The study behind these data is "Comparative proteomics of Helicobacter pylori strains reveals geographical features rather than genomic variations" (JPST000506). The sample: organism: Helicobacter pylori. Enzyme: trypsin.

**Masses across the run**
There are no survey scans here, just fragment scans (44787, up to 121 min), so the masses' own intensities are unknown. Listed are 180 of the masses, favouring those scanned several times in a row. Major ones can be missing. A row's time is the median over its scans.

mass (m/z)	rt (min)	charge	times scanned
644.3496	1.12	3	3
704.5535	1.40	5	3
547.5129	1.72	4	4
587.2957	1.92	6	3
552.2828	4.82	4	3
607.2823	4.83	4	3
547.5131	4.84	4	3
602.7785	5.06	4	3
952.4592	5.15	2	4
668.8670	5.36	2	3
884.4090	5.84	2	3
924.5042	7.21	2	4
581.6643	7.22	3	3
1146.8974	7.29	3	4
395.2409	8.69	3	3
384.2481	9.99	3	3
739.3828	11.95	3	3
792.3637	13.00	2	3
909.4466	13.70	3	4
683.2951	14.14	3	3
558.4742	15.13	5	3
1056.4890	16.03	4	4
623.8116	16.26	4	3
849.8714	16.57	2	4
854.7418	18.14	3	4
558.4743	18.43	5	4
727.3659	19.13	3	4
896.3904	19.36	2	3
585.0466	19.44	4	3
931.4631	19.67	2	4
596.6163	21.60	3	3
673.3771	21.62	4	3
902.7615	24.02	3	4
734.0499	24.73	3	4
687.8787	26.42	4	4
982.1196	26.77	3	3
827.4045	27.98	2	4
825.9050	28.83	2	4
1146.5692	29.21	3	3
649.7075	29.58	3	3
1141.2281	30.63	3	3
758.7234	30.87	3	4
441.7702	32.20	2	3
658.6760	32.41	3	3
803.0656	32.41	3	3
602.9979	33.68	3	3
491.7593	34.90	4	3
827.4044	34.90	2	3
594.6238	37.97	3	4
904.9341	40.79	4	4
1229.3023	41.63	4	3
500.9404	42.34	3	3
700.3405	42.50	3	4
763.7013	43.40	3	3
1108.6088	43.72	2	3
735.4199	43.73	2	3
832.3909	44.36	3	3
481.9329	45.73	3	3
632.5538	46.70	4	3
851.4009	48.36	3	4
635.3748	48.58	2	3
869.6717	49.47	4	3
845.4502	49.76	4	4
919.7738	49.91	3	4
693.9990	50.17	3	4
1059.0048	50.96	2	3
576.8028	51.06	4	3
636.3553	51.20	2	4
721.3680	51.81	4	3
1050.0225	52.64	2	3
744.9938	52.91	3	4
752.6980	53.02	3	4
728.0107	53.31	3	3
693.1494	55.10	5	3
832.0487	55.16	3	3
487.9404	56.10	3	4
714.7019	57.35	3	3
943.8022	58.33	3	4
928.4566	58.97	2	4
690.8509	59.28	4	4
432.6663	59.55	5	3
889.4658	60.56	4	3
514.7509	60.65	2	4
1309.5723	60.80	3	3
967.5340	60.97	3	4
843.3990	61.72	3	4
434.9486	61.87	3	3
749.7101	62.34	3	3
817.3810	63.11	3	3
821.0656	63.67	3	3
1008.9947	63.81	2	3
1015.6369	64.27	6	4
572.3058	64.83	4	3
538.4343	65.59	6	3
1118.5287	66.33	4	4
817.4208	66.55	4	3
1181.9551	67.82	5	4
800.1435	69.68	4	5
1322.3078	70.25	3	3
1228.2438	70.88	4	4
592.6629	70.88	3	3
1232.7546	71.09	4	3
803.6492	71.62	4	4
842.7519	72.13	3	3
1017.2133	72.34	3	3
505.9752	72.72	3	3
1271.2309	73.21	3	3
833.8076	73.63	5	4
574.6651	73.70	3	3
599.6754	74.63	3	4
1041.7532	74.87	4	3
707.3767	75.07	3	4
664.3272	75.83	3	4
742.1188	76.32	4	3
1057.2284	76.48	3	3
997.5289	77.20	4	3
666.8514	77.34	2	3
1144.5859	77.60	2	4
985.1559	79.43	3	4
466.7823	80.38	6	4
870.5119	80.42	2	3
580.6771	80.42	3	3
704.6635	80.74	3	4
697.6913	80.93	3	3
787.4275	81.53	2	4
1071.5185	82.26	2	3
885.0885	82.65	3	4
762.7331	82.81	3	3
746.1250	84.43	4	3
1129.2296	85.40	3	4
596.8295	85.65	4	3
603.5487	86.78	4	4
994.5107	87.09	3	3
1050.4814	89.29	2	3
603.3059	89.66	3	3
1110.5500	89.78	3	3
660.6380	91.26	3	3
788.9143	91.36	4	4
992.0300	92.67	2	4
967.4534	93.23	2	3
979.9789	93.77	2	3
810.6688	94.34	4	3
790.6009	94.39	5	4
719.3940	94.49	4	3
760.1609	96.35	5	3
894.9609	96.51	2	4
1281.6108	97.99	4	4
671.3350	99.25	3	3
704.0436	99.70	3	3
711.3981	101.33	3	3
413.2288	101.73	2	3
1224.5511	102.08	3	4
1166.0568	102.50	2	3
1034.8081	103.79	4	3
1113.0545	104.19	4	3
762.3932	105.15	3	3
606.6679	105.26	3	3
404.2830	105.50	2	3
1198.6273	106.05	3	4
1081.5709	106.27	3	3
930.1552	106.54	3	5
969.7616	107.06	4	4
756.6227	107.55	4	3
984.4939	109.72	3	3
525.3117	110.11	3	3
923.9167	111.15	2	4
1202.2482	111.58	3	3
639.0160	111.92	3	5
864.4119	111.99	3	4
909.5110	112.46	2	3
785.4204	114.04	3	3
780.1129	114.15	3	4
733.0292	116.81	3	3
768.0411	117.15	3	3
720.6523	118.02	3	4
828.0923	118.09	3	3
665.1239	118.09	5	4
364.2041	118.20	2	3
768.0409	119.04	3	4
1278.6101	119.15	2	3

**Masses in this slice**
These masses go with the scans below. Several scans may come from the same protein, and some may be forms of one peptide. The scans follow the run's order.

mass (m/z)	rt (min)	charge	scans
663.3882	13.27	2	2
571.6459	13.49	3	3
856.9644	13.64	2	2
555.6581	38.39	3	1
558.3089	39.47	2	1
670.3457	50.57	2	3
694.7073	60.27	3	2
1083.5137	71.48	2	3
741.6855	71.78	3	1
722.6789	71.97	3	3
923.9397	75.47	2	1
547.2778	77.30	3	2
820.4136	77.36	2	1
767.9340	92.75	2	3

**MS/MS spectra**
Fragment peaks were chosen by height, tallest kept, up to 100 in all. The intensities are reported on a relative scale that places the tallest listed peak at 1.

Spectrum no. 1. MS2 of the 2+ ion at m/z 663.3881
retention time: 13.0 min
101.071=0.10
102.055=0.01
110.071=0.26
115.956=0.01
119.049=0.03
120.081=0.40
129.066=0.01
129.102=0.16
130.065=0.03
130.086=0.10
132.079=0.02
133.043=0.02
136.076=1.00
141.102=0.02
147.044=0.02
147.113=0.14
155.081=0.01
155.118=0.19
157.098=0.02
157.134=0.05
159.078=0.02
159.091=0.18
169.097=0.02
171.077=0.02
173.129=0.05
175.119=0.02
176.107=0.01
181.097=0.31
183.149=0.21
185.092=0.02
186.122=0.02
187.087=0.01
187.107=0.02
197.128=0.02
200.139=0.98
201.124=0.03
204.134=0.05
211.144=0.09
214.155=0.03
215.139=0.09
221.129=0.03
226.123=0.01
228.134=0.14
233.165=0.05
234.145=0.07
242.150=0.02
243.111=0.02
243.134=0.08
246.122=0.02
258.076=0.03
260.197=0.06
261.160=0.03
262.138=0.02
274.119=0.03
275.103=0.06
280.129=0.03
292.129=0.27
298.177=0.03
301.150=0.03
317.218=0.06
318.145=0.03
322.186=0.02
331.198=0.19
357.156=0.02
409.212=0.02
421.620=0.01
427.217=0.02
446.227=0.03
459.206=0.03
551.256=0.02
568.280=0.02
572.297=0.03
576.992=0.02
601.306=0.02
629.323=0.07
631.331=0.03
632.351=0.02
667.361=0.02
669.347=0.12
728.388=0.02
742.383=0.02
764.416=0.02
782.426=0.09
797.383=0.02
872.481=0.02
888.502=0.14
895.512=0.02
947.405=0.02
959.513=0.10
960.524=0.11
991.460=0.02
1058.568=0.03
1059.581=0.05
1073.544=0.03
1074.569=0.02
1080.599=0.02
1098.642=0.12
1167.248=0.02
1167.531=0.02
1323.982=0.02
Fragment matches: no ion series assigned
Assignment: none found

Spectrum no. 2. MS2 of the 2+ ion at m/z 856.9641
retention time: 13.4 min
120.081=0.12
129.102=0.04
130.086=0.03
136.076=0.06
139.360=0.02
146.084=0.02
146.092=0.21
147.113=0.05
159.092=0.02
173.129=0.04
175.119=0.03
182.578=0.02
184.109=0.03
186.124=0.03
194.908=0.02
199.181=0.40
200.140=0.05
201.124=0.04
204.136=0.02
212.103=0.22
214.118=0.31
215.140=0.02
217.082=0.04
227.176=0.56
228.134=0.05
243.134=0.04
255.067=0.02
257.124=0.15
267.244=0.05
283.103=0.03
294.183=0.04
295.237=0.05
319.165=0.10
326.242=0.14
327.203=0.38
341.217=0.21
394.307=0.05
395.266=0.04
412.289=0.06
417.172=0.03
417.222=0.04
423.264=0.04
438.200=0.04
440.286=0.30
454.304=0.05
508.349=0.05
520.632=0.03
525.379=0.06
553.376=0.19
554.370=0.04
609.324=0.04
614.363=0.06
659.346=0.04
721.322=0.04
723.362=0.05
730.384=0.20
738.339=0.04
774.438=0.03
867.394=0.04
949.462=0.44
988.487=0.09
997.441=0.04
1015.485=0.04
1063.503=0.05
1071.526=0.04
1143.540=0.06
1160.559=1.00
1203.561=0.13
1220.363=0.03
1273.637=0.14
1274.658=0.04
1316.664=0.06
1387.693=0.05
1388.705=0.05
Fragment matches: 147.11 [y1], 294.18 [y2], 609.32 [y5], 723.36 [y6], 949.46 [y8], 1063.50 [y9], 1160.56 [y10], 1273.64 [y11], 1387.69 [y12], 227.18 [b2], 326.24 [b3], 440.29 [b4], 553.38 [b5], 129.10 [y1-H2O], 130.09 [y1-NH3], 1143.54 [y10-NH3], 423.26 [b4-NH3], 199.18 [a2], 412.29 [a4], 525.38 [a5], 184.11 [int PN-CO], 186.12 [int VN-CO], 200.14 [int NL-CO], 212.10 [int PN], 214.12 [int VN], 228.13 [int NL], 327.20 [int IVN], 438.20 [int PNPE], 120.08 [imm(F)], 554.37 [b5 isotope], 1274.66 [y11 isotope], 1388.71 [y12 isotope]
Assignment: LIVNLPNPENSVEFK (secure, 99%)

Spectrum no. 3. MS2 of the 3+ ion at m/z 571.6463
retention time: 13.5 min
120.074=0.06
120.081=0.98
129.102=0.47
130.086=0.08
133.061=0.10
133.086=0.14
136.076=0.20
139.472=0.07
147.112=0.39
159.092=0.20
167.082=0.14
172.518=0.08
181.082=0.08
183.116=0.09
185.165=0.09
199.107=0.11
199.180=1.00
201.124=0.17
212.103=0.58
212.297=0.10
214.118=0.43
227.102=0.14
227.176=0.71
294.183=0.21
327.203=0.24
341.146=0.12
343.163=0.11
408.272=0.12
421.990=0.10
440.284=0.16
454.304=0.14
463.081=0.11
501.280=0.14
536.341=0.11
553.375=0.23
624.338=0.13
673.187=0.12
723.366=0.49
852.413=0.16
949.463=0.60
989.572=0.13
Same neutral mass as scan 2, in a different charge state and at about the same time. The peaks in common include that scan's b2, b4, b5, y1, y2, y6 and y8.
Fragment matches: 147.11 [y1], 294.18 [y2], 723.37 [y6], 852.41 [y7], 949.46 [y8], 227.18 [b2], 440.28 [b4], 553.38 [b5], 129.10 [y1-H2O], 130.09 [y1-NH3], 536.34 [b5-NH3], 199.18 [a2], 199.11 [int PE-CO], 212.10 [int PN], 214.12 [int VN], 227.10 [int PE], 327.20 [int IVN], 341.15 [int NPE], 120.08 [imm(F)]
Assignment: LIVNLPNPENSVEFK (secure, 99%)

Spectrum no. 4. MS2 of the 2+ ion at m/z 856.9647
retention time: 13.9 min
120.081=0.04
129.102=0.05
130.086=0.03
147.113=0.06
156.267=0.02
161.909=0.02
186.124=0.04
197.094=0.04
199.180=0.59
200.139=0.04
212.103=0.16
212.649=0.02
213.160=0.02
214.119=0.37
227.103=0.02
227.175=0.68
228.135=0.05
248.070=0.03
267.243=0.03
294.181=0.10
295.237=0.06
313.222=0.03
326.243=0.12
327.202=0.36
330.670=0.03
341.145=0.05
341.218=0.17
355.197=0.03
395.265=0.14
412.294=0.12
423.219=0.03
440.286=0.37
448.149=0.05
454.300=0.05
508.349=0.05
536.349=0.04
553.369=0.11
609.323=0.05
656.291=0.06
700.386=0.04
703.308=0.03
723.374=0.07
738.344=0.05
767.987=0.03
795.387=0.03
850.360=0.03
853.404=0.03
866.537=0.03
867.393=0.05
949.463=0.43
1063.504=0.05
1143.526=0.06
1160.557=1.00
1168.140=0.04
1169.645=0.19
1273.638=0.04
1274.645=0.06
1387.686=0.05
The same precursor as scan 2. Recurring here: scan 2's y1, y2, y5, y8, y9, y10, y11 and y12.
Fragment matches: 147.11 [y1], 294.18 [y2], 423.22 [y3], 609.32 [y5], 949.46 [y8], 1063.50 [y9], 1160.56 [y10], 1273.64 [y11], 1387.69 [y12], 227.18 [b2], 326.24 [b3], 440.29 [b4], 553.37 [b5], 129.10 [y1-H2O], 130.09 [y1-NH3], 1143.53 [y10-NH3], 536.35 [b5-NH3], 199.18 [a2], 412.29 [a4], 186.12 [int VN-CO], 200.14 [int NL-CO], 212.10 [int PN], 213.16 [int IV], 214.12 [int VN], 227.10 [int PE], 228.14 [int NL], 327.20 [int IVN], 341.15 [int NPE], 656.29 [int PENSVE], 120.08 [imm(F)], 1274.65 [y11 isotope]
Assignment: LIVNLPNPENSVEFK (secure, 99%)

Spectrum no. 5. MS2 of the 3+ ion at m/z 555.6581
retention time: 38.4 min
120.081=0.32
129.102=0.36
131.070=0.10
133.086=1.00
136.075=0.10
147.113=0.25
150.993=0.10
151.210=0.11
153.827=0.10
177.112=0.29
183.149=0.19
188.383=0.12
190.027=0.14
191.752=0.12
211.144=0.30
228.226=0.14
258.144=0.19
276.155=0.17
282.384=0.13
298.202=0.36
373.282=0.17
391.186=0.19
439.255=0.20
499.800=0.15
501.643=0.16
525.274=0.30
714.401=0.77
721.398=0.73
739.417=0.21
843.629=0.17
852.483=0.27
Fragment matches: 147.11 [y1], 276.16 [y2], 391.19 [y3], 714.40 [y6], 525.27 [b4], 739.42 [b6], 852.48 [b7], 129.10 [y1-H2O], 258.14 [y2-H2O], 721.40 [b6-H2O], 439.26 [int PLLD]
Assignment: [Carbamidomethyl]-RVPDLTLVPLLDEK (favoured, 75%) or RVPD[Carbamidomethyl]LTLVPLLDEK (outside chance, 10%)

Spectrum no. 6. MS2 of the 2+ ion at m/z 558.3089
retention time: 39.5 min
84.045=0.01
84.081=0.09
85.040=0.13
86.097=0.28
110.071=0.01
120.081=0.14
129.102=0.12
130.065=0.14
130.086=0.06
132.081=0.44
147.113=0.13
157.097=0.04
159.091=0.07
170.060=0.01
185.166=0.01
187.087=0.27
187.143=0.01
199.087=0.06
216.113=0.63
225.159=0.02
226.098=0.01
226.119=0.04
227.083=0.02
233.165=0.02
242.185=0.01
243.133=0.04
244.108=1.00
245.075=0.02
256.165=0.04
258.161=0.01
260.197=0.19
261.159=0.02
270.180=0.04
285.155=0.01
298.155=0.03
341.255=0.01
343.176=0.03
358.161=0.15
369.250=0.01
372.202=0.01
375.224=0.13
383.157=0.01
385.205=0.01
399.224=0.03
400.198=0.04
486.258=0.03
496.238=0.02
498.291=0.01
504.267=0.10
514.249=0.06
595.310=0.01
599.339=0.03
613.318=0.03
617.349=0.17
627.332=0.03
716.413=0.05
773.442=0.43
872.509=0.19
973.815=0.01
Fragment matches: 147.11 [y1], 260.20 [y2], 375.22 [y3], 504.27 [y4], 617.35 [y5], 716.41 [y6], 773.44 [y7], 872.51 [y8], 244.11 [b2], 343.18 [b3], 400.20 [b4], 129.10 [y1-H2O], 130.09 [y1-NH3], 242.19 [y2-H2O], 486.26 [y4-H2O], 599.34 [y5-H2O], 226.10 [b2-H2O], 216.11 [a2], 372.20 [a4], 157.10 [int VG], 243.13 [int LE], 245.08 [int ED], 256.17 [int VGV], 270.18 [int GVL], 358.16 [int LED], 369.25 [int VGVL], 399.22 [int GVLE], 84.05 [imm(E-H2O)], 84.08 [imm(K-NH3)], 86.10 [imm(L/I)], 159.09 [imm(W)]
Assignment: GWVGVLEDLK (secure, 99%)

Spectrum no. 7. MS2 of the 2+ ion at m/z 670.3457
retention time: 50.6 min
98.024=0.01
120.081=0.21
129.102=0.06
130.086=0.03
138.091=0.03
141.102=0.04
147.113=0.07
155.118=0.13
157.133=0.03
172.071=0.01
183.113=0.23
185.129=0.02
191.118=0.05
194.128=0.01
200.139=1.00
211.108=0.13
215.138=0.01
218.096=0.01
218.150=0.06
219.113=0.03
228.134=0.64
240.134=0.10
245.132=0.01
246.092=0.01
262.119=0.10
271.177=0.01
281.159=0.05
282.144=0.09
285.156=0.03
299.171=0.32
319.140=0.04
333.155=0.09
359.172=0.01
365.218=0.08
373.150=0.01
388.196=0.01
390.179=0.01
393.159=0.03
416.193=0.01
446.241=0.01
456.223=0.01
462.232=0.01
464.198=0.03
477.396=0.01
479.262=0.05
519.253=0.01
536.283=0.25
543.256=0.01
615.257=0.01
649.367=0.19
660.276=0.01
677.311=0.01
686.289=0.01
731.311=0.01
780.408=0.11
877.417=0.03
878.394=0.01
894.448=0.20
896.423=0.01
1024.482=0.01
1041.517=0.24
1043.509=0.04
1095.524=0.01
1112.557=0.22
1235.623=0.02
Fragment matches: 147.11 [y1], 218.15 [y2], 365.22 [y3], 479.26 [y4], 536.28 [y5], 649.37 [y6], 780.41 [y7], 894.45 [y8], 1041.52 [y9], 1112.56 [y10], 228.13 [b2], 299.17 [b3], 446.24 [b4], 129.10 [y1-H2O], 130.09 [y1-NH3], 462.23 [y4-NH3], 519.25 [y5-NH3], 877.42 [y8-NH3], 1095.52 [y10-NH3], 211.11 [b2-NH3], 281.16 [b3-H2O], 282.14 [b3-NH3], 543.26 [b5-NH3], 200.14 [a2], 271.18 [a3], 157.13 [int LA-CO], 172.07 [int GN], 185.13 [int LA], 191.12 [int AF-CO], 218.10 [int NM-CO], 219.11 [int AF], 245.13 [int ML], 246.09 [int NM], 262.12 [int FN], 285.16 [int LGN], 319.14 [int GNF], 333.16 [int AFN], 359.17 [int NML], 390.18 [int GNFA], 393.16 [int FNM], 416.19 [int NMLG], 464.20 [int AFNM], 120.08 [imm(F)]
Assignment: NLAFNMLGNFAK (secure, 99%)

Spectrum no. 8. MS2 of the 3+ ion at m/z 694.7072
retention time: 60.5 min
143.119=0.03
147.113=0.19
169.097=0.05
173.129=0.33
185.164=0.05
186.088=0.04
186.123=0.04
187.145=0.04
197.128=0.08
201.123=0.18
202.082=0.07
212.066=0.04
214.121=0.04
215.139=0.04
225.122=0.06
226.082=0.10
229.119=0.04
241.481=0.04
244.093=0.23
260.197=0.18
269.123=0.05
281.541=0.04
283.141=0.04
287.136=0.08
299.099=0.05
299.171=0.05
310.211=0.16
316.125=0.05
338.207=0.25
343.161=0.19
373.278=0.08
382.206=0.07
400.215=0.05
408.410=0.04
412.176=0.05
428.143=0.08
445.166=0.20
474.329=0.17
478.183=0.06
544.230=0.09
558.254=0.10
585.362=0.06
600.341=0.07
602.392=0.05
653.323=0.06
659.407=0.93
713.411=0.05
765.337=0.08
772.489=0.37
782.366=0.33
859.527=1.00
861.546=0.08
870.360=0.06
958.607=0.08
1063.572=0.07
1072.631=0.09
Fragment matches: 147.11 [y1], 260.20 [y2], 373.28 [y3], 187.15 [y3 2+], 474.33 [y4], 602.39 [y5], 659.41 [y6], 772.49 [y7], 859.53 [y8], 958.61 [y9], 1072.63 [y10], 225.12 [b2], 338.21 [b3], 653.32 [b6], 782.37 [b7], 585.36 [y5-NH3], 765.34 [b7-NH3], 197.13 [a2], 310.21 [a3], 173.13 [int IS-CO], 186.09 [int GQ], 186.12 [int NV-CO], 201.12 [int IS], 202.08 [int SN], 214.12 [int NV], 215.14 [int TL], 226.08 [int NE-H2O], 229.12 [int EV], 244.09 [int NE], 269.12 [int GQT-H2O], 287.14 [int GQT], 299.17 [int IGQ], 316.13 [int SNN], 343.16 [int NEV], 400.22 [int IGQT], 445.17 [int SNNE]
Assignment: [Gln->pyro-Glu]-QLISNNEVENVSIGQTLIK (secure, 99%)

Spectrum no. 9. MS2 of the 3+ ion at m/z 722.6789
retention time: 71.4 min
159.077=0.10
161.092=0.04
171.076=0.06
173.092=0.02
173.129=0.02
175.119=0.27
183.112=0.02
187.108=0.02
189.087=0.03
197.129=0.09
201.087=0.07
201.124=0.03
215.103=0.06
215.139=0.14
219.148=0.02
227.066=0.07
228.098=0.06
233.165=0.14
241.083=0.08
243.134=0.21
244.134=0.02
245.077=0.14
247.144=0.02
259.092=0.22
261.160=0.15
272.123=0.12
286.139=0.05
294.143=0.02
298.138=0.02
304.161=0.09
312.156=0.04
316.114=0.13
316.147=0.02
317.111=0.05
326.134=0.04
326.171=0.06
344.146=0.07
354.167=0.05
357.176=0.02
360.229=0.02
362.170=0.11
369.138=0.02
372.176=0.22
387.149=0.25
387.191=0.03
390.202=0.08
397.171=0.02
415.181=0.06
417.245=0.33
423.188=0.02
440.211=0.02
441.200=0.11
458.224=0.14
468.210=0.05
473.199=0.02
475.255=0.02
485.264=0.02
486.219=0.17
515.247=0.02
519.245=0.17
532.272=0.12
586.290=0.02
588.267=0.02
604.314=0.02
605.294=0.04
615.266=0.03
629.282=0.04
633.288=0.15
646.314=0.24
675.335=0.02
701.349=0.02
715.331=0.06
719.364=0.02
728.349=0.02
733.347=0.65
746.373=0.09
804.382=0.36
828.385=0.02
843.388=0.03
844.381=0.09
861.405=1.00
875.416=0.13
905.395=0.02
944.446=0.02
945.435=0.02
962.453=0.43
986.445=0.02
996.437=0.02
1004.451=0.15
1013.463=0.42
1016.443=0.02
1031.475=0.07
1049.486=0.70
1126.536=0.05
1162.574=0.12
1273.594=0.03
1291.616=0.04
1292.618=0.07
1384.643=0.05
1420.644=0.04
Fragment matches: 175.12 [y1], 304.16 [y2], 417.25 [y3], 532.27 [y4], 646.31 [y5], 733.35 [y6], 804.38 [y7], 861.41 [y8], 962.45 [y9], 1049.49 [y10], 1162.57 [y11], 1291.62 [y12], 1420.64 [y13], 272.12 [b3], 387.15 [b4], 486.22 [b5], 633.29 [b6], 746.37 [b7], 875.42 [b8], 1004.45 [b9], 515.25 [y4-NH3], 629.28 [y5-NH3], 715.33 [y6-H2O], 843.39 [y8-H2O], 844.38 [y8-NH3], 944.45 [y9-H2O], 945.44 [y9-NH3], 1031.48 [y10-H2O], 1273.59 [y12-H2O], 369.14 [b4-H2O], 468.21 [b5-H2O], 986.45 [b9-H2O], 458.22 [a5], 605.29 [a6], 159.08 [int TG], 161.09 [int ST-CO], 171.08 [int ST-H2O], 173.09 [int AE-CO], 173.13 [int IS-CO], 183.11 [int IS-H2O], 187.11 [int DV-CO], 189.09 [int ST], 201.09 [int AE], 201.12 [int IS], 215.10 [int DV], 215.14 [int LE-CO], 219.15 [int VF-CO], 227.07 [int ED-H2O], 233.17 [int FL-CO], 241.08 [int EE-H2O], 243.13 [int LE], 245.08 [int ED], 247.14 [int VF], 259.09 [int EE], 261.16 [int FL], 316.11 [int AED], 317.11 [int SND], 326.13 [int EDV-H2O], 344.15 [int EDV], 354.17 [int LEE-H2O], 360.23 [int VFL], 362.17 [int DVF], 372.18 [int LEE], 390.20 [int FLE], 415.18 [int AEDV], 475.26 [int DVFL], 485.26 [int LEEI], 519.25 [int FLEE], 244.13 [int LE isotope]
Assignment: AAEDVFLEEISTGASNDLER (secure, 99%)

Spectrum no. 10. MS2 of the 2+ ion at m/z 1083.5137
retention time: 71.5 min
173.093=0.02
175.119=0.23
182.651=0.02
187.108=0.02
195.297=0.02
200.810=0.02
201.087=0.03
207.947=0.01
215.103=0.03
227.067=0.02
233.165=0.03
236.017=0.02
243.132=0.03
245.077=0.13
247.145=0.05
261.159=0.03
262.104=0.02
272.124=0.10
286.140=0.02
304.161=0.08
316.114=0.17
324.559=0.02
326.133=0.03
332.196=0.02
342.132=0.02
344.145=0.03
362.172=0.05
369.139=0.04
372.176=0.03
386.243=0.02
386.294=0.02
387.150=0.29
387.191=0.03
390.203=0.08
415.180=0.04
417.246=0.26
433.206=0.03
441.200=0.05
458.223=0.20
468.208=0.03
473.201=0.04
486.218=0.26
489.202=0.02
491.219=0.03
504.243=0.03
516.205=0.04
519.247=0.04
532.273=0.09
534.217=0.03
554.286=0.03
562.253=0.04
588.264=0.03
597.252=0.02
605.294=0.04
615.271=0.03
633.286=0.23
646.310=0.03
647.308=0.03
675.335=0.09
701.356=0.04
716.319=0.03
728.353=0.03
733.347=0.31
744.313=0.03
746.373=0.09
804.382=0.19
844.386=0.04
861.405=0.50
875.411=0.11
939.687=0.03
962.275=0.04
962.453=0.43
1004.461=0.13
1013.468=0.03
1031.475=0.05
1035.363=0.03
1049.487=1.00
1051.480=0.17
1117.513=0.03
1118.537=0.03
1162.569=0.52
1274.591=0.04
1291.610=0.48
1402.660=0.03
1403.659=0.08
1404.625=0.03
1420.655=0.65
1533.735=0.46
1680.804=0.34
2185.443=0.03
Same neutral mass as scan 9, in a different charge state and at about the same time. The peaks in common include scan 9's y6, y7, y8, y9, y10, y11, y12 and y13.
Fragment matches: 175.12 [y1], 304.16 [y2], 417.25 [y3], 532.27 [y4], 646.31 [y5], 733.35 [y6], 804.38 [y7], 861.41 [y8], 962.45 [y9], 1049.49 [y10], 1162.57 [y11], 1291.61 [y12], 1420.66 [y13], 1533.74 [y14], 1680.80 [y15], 272.12 [b3], 387.15 [b4], 486.22 [b5], 633.29 [b6], 746.37 [b7], 875.41 [b8], 1004.46 [b9], 716.32 [y6-NH3], 844.39 [y8-NH3], 1031.48 [y10-H2O], 1274.59 [y12-NH3], 369.14 [b4-H2O], 468.21 [b5-H2O], 615.27 [b6-H2O], 728.35 [b7-H2O], 458.22 [a5], 605.29 [a6], 173.09 [int AE-CO], 187.11 [int DV-CO], 201.09 [int AE], 215.10 [int DV], 227.07 [int ED-H2O], 233.17 [int FL-CO], 243.13 [int LE], 245.08 [int ED], 247.15 [int VF], 261.16 [int FL], 316.11 [int AED], 326.13 [int EDV-H2O], 344.15 [int EDV], 362.17 [int DVF], 372.18 [int LEE], 390.20 [int FLE], 415.18 [int AEDV], 491.22 [int EDVF], 519.25 [int FLEE]
Assignment: AAEDVFLEEISTGASNDLER (secure, 99%)

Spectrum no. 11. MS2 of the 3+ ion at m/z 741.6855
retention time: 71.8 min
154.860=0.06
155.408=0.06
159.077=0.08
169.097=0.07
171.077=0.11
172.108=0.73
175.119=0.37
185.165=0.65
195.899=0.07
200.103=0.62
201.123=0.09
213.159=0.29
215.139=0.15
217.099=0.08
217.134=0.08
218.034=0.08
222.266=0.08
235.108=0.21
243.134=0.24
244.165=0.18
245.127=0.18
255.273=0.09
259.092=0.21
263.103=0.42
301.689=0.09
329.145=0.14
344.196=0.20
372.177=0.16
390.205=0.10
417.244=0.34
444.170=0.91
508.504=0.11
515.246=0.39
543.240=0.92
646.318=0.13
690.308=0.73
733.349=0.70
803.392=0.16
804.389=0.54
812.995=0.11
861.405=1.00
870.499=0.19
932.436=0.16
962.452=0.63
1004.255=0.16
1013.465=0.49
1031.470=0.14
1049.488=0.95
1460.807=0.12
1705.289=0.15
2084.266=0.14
Compared with scan 9, the neutral mass is about 57.02 Da heavier. Recurring here: scan 9's y1, y3, y5, y6, y7, y8, y9 and y10. Moved by the same mass: that scan's b3 to 329.15, b4 to 444.17, b5 to 543.24, b6 to 690.31, b7 to 803.39.
Fragment matches: 175.12 [y1], 417.24 [y3], 646.32 [y5], 733.35 [y6], 804.39 [y7], 861.41 [y8], 962.45 [y9], 1049.49 [y10], 200.10 [b2], 329.15 [b3], 444.17 [b4], 543.24 [b5], 690.31 [b6], 803.39 [b7], 932.44 [b8], 515.25 [y4-NH3], 1031.47 [y10-H2O], 172.11 [a2], 159.08 [int TG], 201.12 [int IS], 215.14 [int LE-CO], 243.13 [int LE], 259.09 [int EE], 372.18 [int LEE], 390.21 [int FLE]
Assignment: [Carbamidomethyl]-AAEDVFLEEISTGASNDLER (favoured, 70%) or something else (outside chance, 30%)

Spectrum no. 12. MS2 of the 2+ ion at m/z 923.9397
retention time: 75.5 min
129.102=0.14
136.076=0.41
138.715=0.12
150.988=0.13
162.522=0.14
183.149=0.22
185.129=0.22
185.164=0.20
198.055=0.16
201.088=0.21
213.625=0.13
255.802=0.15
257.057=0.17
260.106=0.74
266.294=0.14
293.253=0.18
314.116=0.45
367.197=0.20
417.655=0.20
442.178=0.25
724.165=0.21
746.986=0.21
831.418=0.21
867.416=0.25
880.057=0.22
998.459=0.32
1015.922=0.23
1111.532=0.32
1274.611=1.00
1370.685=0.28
Fragment matches: 367.20 [y3], 867.42 [y8], 998.46 [y9], 1111.53 [y10], 1274.61 [y11], 201.09 [b2], 129.10 [y1-H2O], 1370.69 [y12-NH3], 314.12 [b3-H2O], 442.18 [b4-H2O], 831.42 [b7-H2O], 185.13 [int AL], 260.11 [int MQ], 136.08 [imm(Y)]
Assignment: EAMQIYLMSALNDGYK (probable, 90%)

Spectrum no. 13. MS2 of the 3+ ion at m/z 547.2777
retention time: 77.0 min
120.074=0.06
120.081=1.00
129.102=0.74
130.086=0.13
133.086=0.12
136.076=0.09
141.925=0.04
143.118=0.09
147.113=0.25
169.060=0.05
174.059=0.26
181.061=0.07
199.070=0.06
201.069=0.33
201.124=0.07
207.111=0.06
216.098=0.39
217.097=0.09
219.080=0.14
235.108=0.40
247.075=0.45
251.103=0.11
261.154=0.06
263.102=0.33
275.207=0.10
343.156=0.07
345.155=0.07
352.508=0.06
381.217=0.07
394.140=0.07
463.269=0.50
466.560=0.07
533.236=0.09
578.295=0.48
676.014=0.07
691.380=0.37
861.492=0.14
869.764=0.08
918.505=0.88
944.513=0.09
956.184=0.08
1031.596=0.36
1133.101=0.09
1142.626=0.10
Fragment matches: 147.11 [y1], 275.21 [y2], 463.27 [y4], 578.30 [y5], 691.38 [y6], 861.49 [y8], 918.51 [y9], 1031.60 [y10], 247.08 [b2], 394.14 [b3], 129.10 [y1-H2O], 130.09 [y1-NH3], 1142.63 [y11-NH3], 219.08 [a2], 207.11 [int FS-CO], 216.10 [int SQ], 217.10 [int FS-H2O], 235.11 [int FS], 263.10 [int DF], 120.08 [imm(F)]
Assignment: MDFSQLGGLLDGMKK (secure, 99%)

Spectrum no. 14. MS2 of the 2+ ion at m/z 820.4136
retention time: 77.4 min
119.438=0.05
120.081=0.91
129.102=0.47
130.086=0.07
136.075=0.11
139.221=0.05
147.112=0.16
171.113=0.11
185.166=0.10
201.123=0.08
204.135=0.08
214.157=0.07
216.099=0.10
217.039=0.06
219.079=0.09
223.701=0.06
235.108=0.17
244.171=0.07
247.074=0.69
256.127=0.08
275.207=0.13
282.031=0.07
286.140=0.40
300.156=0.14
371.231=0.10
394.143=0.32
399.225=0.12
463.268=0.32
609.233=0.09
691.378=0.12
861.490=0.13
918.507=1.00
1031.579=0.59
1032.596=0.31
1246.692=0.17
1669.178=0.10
The same neutral mass as scan 13, at another charge and at about the same time. The peaks in common include scan 13's b3, y1, y2, y4, y6, y8, y9 and y10.
Fragment matches: 147.11 [y1], 275.21 [y2], 463.27 [y4], 691.38 [y6], 861.49 [y8], 918.51 [y9], 1031.58 [y10], 1246.69 [y12], 247.07 [b2], 394.14 [b3], 609.23 [b5], 129.10 [y1-H2O], 130.09 [y1-NH3], 219.08 [a2], 171.11 [int LG], 216.10 [int SQ], 235.11 [int FS], 286.14 [int LDG], 399.23 [int GLLD], 120.08 [imm(F)], 1032.60 [y10 isotope]
Assignment: MDFSQLGGLLDGMKK (secure, 99%)

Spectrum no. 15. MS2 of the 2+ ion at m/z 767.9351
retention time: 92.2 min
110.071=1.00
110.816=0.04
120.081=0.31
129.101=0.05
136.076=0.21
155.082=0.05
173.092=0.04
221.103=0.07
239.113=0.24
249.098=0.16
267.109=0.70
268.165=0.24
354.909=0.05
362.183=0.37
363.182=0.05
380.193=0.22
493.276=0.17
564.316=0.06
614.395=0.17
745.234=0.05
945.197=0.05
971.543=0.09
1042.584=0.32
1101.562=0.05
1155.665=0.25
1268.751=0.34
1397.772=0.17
Fragment matches: 614.40 [y6], 971.54 [y9], 1042.58 [y10], 1155.67 [y11], 1268.75 [y12], 1397.77 [y13], 267.11 [b2], 380.19 [b3], 493.28 [b4], 564.32 [b5], 249.10 [b2-H2O], 362.18 [b3-H2O], 239.11 [a2], 110.07 [imm(H)], 363.18 [b3-H2O isotope]
Assignment: HELIAEIDVLLGGR (probable, 90%)

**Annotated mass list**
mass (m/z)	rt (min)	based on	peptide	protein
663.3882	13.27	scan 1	unassigned	-
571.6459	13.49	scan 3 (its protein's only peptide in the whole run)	LIVNLPNPENSVEFK	Lipoprotein (A0AAD1DAB6) (rests on one peptide)
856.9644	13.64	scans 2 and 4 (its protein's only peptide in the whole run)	LIVNLPNPENSVEFK	Lipoprotein (A0AAD1DAB6) (rests on one peptide)
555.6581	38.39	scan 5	[Carbamidomethyl]-RVPDLTLVPLLDEK (site uncertain)	ftsH
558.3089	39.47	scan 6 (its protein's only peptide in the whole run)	GWVGVLEDLK	Neuraminyllactose-binding hemagglutinin (A0A7G1HMQ8) (rests on one peptide)
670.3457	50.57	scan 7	NLAFNMLGNFAK	HP_0035 (or a close relative)
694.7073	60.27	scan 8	[Gln->pyro-Glu]-QLISNNEVENVSIGQTLIK	ftsH
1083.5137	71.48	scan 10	AAEDVFLEEISTGASNDLER	ftsH
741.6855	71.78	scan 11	[Carbamidomethyl]-AAEDVFLEEISTGASNDLER (uncertain)	ftsH, if the peptide is right
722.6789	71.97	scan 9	AAEDVFLEEISTGASNDLER	ftsH
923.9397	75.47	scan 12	EAMQIYLMSALNDGYK	HP_0035 (or a close relative)
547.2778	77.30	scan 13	MDFSQLGGLLDGMKK	HP_0035
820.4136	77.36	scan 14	MDFSQLGGLLDGMKK	HP_0035
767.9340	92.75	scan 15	HELIAEIDVLLGGR	ftsH

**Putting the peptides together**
- Scans 5, 8, 9, 10 and 15: 4 peptides of ATP-dependent zinc metalloprotease FtsH (ftsH, P71408). These scans cover residues 58-76, 92-105 and 481-514 of its 632 residues. Scan 11 may belong here too.
- Scans 7, 12, 13 and 14: 3 peptides of Nucleoid-associated protein HP_0035 (HP_0035, O24876). These scans cover residues 1-15, 62-77 and 85-96 of its 97 residues. 2 of the peptides could also come from a close relative.